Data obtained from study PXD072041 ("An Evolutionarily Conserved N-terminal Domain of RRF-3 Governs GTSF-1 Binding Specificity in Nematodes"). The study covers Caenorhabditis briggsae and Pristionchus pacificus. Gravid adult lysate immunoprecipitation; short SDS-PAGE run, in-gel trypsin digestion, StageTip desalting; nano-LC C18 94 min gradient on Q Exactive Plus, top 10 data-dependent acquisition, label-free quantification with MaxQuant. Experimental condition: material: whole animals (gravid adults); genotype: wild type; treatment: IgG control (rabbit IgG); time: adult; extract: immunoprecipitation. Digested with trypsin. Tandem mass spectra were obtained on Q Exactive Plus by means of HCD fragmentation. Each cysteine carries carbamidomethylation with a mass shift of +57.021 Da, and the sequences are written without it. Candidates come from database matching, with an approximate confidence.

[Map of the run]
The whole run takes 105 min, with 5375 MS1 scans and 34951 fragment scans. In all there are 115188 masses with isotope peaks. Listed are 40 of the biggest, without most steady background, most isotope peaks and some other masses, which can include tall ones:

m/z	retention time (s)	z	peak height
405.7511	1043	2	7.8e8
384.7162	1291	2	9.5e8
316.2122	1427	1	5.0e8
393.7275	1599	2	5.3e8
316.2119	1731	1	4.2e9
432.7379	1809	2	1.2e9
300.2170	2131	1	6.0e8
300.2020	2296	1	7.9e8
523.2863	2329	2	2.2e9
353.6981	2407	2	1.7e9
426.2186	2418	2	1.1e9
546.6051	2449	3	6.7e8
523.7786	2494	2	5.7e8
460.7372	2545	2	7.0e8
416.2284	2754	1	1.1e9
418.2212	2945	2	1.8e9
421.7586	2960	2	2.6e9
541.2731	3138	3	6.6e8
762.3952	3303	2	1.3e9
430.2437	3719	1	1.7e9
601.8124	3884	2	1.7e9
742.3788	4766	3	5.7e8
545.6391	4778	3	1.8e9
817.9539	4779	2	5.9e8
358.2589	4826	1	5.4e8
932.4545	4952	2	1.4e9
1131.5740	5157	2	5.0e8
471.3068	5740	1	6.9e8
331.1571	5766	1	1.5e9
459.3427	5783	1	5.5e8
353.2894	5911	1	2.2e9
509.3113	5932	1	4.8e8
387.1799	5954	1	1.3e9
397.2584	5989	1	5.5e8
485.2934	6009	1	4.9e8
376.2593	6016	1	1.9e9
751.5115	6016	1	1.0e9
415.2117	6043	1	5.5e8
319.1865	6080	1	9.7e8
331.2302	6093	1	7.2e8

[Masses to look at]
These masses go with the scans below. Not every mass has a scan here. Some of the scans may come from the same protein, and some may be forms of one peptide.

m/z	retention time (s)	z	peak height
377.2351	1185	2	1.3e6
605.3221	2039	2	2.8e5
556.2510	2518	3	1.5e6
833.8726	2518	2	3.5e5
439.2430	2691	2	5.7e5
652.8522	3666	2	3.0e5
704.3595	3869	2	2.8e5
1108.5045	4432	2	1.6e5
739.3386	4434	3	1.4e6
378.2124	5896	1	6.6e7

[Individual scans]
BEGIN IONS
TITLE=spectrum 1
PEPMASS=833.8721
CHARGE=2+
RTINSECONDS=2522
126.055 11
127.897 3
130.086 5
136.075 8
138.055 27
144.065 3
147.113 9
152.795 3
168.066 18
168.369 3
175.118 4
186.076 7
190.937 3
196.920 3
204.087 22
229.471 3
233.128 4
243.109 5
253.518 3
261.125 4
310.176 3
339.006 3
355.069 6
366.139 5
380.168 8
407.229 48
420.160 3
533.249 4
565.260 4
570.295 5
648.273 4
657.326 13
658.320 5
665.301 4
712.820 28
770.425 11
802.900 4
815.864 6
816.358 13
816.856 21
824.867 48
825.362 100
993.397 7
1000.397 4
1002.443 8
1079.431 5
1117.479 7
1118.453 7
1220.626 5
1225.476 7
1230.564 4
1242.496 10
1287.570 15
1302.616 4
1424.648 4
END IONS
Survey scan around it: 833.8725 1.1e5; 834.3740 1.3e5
Identified fragments: y1 +K = 147.113, y2 +Y = 310.176, y3 +P = 407.229, y4 +Y = 570.295, y5 +S = 657.326, y8 +TED = 1002.443, y9 +D = 1117.479, y10 +I = 1230.564, y11 +G = 1287.570, y12 +H = 1424.648, y12^2 = 712.820, b2 +QN = 243.109, b3 +H = 380.168, b6 +GID = 665.301, y1-NH3 = 130.086, b4-NH3 = 420.160, b5-NH3 = 533.249, b6-NH3 = 648.273, b9-NH3 = 993.397, b11-H2O = 1242.496, p-H2O^2 = 824.867, p-NH3^2 = 825.362, int. YP-CO = 233.128, int. YP = 261.125, immonium Y = 136.075
Ranked matches:
  QNHGIDTEDSYPYK [99%]
From: Cpl-1 (WBGene00099255, A0A2A6C9T1, Pristionchus pacificus)

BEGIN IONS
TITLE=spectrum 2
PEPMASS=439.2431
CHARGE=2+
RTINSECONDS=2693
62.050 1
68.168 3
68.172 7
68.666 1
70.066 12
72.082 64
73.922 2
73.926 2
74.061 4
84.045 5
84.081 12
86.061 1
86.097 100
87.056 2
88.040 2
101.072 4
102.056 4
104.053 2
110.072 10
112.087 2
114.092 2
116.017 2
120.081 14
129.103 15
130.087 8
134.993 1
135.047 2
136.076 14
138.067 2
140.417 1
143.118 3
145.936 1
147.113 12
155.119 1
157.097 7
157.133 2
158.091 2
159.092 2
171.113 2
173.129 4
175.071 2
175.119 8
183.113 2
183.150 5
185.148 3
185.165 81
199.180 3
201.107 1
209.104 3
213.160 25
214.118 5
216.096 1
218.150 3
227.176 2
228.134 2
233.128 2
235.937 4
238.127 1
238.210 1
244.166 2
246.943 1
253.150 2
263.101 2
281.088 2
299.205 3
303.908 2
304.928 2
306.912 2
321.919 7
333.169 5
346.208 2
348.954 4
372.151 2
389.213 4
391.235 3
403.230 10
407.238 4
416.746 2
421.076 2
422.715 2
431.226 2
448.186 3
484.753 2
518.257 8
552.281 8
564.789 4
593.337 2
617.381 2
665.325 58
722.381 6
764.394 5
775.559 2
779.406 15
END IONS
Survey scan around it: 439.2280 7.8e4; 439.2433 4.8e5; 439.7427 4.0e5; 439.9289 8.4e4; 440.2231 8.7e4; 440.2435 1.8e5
Identified fragments: y1 +K = 147.113, y2 +A = 218.150, y3 +Q = 346.208, y4 +G = 403.230, y5 +D = 518.257, y6 +F = 665.325, y6^2 = 333.169, y7 +V = 764.394, b2 +LV = 213.160, y1-H2O = 129.103, y1-NH3 = 130.087, a2 = 185.165, int. FD = 263.101, int. DGQA = 372.151, int. FDGQ = 448.186, immonium V = 72.082, immonium Q-NH3 = 84.045, immonium K-NH3 = 84.081, immonium L/I = 86.097, immonium D = 88.040, immonium Q = 101.072, immonium F = 120.081
Ranked matches:
  LVFDGQAK [99%]
From: Unc-45 (WBGene00276807, A0A2A6CFL6, Pristionchus pacificus)

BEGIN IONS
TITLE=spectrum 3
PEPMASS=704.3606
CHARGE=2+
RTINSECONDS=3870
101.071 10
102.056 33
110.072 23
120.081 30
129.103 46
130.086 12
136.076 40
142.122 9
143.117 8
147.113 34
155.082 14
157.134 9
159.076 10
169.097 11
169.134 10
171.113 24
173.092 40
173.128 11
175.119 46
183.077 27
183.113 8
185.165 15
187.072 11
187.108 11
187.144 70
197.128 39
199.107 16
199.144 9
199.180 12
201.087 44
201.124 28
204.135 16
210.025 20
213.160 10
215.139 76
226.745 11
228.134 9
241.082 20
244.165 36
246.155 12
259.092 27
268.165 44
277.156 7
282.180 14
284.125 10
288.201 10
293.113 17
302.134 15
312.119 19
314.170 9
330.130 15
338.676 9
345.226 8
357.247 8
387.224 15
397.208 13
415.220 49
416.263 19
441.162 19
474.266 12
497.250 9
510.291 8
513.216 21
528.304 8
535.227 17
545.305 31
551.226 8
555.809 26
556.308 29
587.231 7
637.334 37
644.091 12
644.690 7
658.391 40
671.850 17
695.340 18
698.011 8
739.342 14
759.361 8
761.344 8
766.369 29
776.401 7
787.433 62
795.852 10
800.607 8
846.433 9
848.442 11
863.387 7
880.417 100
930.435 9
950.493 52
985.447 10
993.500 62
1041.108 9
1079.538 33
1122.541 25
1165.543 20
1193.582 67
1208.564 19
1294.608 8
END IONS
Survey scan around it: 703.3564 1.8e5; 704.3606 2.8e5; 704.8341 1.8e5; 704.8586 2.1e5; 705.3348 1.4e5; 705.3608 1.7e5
Identified fragments: y1 +R = 175.119, y2 +A = 246.155, y3 +V = 345.226, y4 +E = 474.266, y5 +Y = 637.334, y6 +E = 766.369, y7 +N = 880.417, y8 +I = 993.500, y8^2 = 497.250, y9 +E = 1122.541, y10 +A = 1193.582, y11 +T = 1294.608, b2 +LT = 215.139, b4 +AE = 415.220, b5 +I = 528.304, y7-NH3 = 863.387, b2-H2O = 197.128, b3-H2O = 268.165, b4-H2O = 397.208, b5-H2O = 510.291, a2 = 187.144, a4 = 387.224, int. TAE-H2O = 284.125, int. TAE = 302.134, int. AEI = 314.170, immonium E = 102.056, immonium Y = 136.076
Ranked matches:
  LTAEINEYEVAR [99%]
From: 5-oxoprolinase (WBGene00305216, A0A8R1V6R3, Pristionchus pacificus)

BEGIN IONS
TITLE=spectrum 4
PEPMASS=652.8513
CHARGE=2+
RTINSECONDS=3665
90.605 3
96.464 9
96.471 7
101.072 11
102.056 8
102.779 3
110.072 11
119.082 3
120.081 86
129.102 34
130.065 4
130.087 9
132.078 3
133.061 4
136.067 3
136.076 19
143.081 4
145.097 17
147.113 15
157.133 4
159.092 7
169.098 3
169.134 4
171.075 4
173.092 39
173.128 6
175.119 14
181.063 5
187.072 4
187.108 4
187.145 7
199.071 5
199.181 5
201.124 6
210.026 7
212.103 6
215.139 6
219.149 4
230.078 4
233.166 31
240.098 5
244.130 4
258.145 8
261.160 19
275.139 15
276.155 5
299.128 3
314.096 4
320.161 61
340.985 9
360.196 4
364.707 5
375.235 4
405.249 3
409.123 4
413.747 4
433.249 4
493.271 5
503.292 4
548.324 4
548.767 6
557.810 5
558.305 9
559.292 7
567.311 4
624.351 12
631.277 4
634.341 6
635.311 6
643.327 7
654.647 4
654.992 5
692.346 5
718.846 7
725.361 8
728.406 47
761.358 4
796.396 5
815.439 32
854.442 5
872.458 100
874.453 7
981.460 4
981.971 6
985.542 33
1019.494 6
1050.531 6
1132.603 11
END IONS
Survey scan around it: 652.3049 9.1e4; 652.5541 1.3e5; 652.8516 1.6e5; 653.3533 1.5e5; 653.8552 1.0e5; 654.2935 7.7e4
Identified fragments: y1 +R = 175.119, y3 +SI = 375.235, y4 +Q = 503.292, y6 +PQ = 728.406, y6^2 = 364.707, y7 +S = 815.439, y8 +G = 872.458, y9 +L = 985.542, y9^2 = 493.271, y10 +F = 1132.603, b2 +TA = 173.092, b3 +F = 320.161, b4 +L = 433.249, y8-H2O = 854.442, y10-H2O^2 = 557.810, b6-H2O = 559.292, a2 = 145.097, a4 = 405.249, int. SI-CO = 173.128, int. SI = 201.124, int. FL-CO = 233.166, int. LGS = 258.145, int. FL = 261.160, immonium Q = 101.072, immonium F = 120.081
Ranked matches:
  TAFLGSPQQSIR [99%]
From: ABC transporter domain-containing protein (WBGene00276938, A0A8R1UR32, Pristionchus pacificus)

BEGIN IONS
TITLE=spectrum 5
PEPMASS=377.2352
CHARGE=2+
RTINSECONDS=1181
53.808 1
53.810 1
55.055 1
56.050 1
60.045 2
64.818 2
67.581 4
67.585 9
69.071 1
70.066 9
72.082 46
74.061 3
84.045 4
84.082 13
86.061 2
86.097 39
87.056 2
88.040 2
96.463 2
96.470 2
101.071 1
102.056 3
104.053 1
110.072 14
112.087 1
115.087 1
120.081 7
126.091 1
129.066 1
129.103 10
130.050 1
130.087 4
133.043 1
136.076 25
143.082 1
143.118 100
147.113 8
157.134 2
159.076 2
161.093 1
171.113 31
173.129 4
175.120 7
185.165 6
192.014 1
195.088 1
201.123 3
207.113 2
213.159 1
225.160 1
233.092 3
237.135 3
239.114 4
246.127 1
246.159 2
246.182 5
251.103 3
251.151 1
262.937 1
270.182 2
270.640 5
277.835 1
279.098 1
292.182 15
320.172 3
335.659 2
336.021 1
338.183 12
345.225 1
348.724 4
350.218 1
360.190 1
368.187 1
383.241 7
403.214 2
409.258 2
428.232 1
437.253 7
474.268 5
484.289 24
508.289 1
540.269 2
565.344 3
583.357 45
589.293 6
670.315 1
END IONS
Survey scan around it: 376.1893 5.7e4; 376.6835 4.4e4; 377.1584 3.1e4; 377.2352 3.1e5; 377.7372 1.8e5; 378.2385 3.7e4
Identified fragments: y1 +K = 147.113, y2 +V = 246.182, y3 +H = 383.241, y4 +T = 484.289, y5 +V = 583.357, y5^2 = 292.182, y6^2 +L = 348.724, b2 +GL = 171.113, b3 +V = 270.182, b5 +TH = 508.289, y1-H2O = 129.103, y1-NH3 = 130.087, y5-H2O = 565.344, a2 = 143.118, int. VT-CO = 173.129, int. LV-CO = 185.165, int. VT = 201.123, int. LV = 213.159, int. HV = 237.135, int. TH = 239.114, int. VTH-H2O = 320.172, int. VTH = 338.183, int. VTHV = 437.253, immonium V = 72.082, immonium T = 74.061, immonium K-NH3 = 84.082, immonium L/I = 86.097, immonium H = 110.072
Ranked matches:
  GLVTHVK [99%]
From: Cpl-1 (WBGene00099255, A0A2A6C9T1, Pristionchus pacificus)

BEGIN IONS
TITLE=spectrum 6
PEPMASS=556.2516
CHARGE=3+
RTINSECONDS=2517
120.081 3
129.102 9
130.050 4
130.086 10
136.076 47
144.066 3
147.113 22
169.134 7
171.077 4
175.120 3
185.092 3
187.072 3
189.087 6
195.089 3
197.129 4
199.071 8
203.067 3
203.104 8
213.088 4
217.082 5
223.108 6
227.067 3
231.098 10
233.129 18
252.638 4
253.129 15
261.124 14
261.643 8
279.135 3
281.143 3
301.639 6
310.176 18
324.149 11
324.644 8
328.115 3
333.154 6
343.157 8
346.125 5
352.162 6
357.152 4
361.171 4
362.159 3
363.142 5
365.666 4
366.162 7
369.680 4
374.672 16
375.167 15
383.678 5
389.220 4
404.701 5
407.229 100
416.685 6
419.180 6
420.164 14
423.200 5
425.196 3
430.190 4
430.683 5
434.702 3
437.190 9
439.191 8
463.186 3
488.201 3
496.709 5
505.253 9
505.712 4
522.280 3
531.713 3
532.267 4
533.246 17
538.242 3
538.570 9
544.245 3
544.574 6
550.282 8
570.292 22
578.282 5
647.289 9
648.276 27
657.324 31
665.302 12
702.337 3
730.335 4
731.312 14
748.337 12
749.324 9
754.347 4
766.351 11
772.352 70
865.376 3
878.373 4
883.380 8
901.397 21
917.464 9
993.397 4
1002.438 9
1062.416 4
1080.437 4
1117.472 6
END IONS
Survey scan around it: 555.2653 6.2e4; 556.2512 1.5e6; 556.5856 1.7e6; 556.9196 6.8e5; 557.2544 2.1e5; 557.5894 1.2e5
The same neutral mass as scan 1, at another charge and at about the same time. Recurring here: scan 1's b6, y1, y2, y3, y4, y5, y8 and y9.
Identified fragments: y1 +K = 147.113, y2 +Y = 310.176, y3 +P = 407.229, y4 +Y = 570.292, y5 +S = 657.324, y6 +D = 772.352, y7 +E = 901.397, y8 +T = 1002.438, y9 +D = 1117.472, b4 = 437.190, b6 +ID = 665.302, b6^2 = 333.154, b7 +T = 766.351, b7^2 = 383.678, b9^2 +ED = 505.712, y1-H2O = 129.102, y1-NH3 = 130.086, y3-H2O = 389.220, y6-H2O = 754.347, y7-H2O = 883.380, b3-H2O = 362.159, b3-NH3 = 363.142, b4-H2O = 419.180, b4-NH3 = 420.164, b5-H2O = 532.267, b5-NH3 = 533.246, b6-H2O = 647.289, b6-NH3 = 648.276, b6-H2O^2 = 324.149, b6-NH3^2 = 324.644, b7-H2O = 748.337, b7-NH3 = 749.324, b7-H2O^2 = 374.672, b7-NH3^2 = 375.167, b8-NH3 = 878.373, b8-H2O^2 = 439.191, b9-NH3 = 993.397, b9-H2O^2 = 496.709, int. DT-CO = 189.087, int. HG = 195.089, int. DT-H2O = 199.071, int. DS = 203.067, int. TE-CO = 203.104, int. TE-H2O = 213.088, int. DT = 217.082, int. TE = 231.098, int. YP-CO = 233.129, int. YP = 261.124, int. DTE-H2O = 328.115, int. DTE = 346.125, int. HGID = 423.200, int. DSYP = 463.186, immonium Y = 136.076
Ranked matches:
  QNHGIDTEDSYPYK [99%]
From: Cpl-1 (WBGene00099255, A0A2A6C9T1, Pristionchus pacificus)

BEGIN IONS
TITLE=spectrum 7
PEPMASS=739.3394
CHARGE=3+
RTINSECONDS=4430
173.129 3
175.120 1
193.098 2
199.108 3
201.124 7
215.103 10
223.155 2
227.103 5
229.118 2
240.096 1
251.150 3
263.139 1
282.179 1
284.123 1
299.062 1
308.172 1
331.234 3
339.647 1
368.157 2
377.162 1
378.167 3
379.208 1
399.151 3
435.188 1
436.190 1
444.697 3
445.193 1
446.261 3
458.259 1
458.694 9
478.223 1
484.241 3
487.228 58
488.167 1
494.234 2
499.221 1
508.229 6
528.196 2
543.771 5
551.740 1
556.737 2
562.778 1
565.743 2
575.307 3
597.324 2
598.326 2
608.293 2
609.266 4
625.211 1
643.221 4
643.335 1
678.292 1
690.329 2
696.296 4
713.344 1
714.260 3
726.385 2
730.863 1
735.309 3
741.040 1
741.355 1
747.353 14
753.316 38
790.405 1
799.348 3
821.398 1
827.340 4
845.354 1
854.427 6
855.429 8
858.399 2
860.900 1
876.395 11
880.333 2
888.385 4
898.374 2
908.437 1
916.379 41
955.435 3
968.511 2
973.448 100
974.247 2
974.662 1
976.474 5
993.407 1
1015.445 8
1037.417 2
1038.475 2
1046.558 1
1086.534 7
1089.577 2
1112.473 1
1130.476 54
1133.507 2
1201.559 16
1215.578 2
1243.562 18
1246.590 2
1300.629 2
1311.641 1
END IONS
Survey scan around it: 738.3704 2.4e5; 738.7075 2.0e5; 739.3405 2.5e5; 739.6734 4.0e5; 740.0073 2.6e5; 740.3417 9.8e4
Identified fragments: y3 +ALK = 331.234, y4 +D = 446.261, y5 +E = 575.307, y6 +D = 690.329, y7 +G = 747.353, y8 +E = 876.395, y9 +P = 973.448, y9^2 = 487.228, y10 +L = 1086.534, y10^2 = 543.771, y11 +D = 1201.559, y12 +V = 1300.629, b2 +HI = 251.150, b3 +G = 308.172, b4 +A = 379.208, b5 +D = 494.234, b6 +D = 609.266, b7 +S = 696.296, b8 +G = 753.316, b8^2 = 377.162, b9 +Y = 916.379, b9^2 = 458.694, b10 +V = 1015.445, b10^2 = 508.229, b11 +D = 1130.476, b11^2 = 565.743, b12 +L = 1243.562, y9-H2O = 955.435, y9-H2O^2 = 478.223, b7-H2O^2 = 339.647, b8-H2O = 735.309, b8-H2O^2 = 368.157, b9-H2O = 898.374, b10-H2O^2 = 499.221, b11-H2O = 1112.473, b11-H2O^2 = 556.737, a2 = 223.155, a9 = 888.385, int. PE-CO = 199.108, int. DL-CO = 201.124, int. VD = 215.103, int. PE = 227.103, int. DL = 229.118, int. YV = 263.139, int. PEG = 284.123, int. YVD = 378.167, int. PEGD = 399.151, int. GYVD = 435.188, int. PEGDE = 528.196, int. PEGDED = 643.221
Ranked matches:
  HIGADDSGYVDLPEGDEDALK [99%]
From: Cpl-1 (WBGene00099255, A0A2A6C9T1, Pristionchus pacificus)

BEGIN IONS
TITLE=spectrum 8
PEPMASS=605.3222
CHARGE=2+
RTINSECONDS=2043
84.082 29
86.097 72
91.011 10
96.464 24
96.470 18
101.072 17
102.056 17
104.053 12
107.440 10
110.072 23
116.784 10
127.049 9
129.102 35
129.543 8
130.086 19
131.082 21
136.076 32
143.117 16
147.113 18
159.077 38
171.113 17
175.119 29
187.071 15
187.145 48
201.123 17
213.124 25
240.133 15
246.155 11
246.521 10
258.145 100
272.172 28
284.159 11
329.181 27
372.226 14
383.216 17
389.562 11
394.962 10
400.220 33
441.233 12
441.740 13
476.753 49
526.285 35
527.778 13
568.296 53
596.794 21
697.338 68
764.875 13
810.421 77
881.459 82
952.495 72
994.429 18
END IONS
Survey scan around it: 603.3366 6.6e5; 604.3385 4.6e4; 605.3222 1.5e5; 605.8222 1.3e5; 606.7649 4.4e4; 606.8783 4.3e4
Identified fragments: y1 +R = 175.119, y2 +A = 246.155, y3 +H = 383.216, y5 +GQ = 568.296, y6 +E = 697.338, y7 +L = 810.421, y8 +A = 881.459, y8^2 = 441.233, y9 +A = 952.495, y9^2 = 476.753, y10^2 +V = 526.285, b2 +SA = 159.077, b3 +V = 258.145, b4 +A = 329.181, b5 +A = 400.220, b3-H2O = 240.133, a2 = 131.082, a5 = 372.226, int. AV-CO = 143.117, int. AV = 171.113, int. EG = 187.071, immonium L/I = 86.097, immonium Q = 101.072, immonium E = 102.056, immonium H = 110.072
Ranked matches:
  SAVAALEGQHAR [99%]
From: Cpl-1 (WBGene00099255, A0A2A6C9T1, Pristionchus pacificus)

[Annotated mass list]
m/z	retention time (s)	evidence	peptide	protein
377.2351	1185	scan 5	GLVTHVK	Cpl-1 (A0A2A6C9T1)
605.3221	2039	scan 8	SAVAALEGQHAR	Cpl-1 (A0A2A6C9T1)
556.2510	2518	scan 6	QNHGIDTEDSYPYK	Cpl-1 (A0A2A6C9T1)
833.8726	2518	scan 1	QNHGIDTEDSYPYK	Cpl-1 (A0A2A6C9T1)
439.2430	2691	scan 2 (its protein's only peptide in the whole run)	LVFDGQAK	Unc-45 (A0A2A6CFL6) (rests on one peptide)
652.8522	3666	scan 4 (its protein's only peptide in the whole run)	TAFLGSPQQSIR	ABC transporter domain-containing protein (A0A8R1UR32) (rests on one peptide)
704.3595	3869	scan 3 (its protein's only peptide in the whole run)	LTAEINEYEVAR	5-oxoprolinase (A0A8R1V6R3) (rests on one peptide)
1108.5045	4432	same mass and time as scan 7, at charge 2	HIGADDSGYVDLPEGDEDALK	Cpl-1 (A0A2A6C9T1)
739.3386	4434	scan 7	HIGADDSGYVDLPEGDEDALK	Cpl-1 (A0A2A6C9T1)
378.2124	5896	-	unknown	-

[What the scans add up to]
- Scans 1, 5, 6, 7 and 8: 4 peptides of Cpl-1 (WBGene00099255, A0A2A6C9T1, Pristionchus pacificus). These scans cover residues 135-141, 153-164, 203-216 and 228-248 of its 342 residues.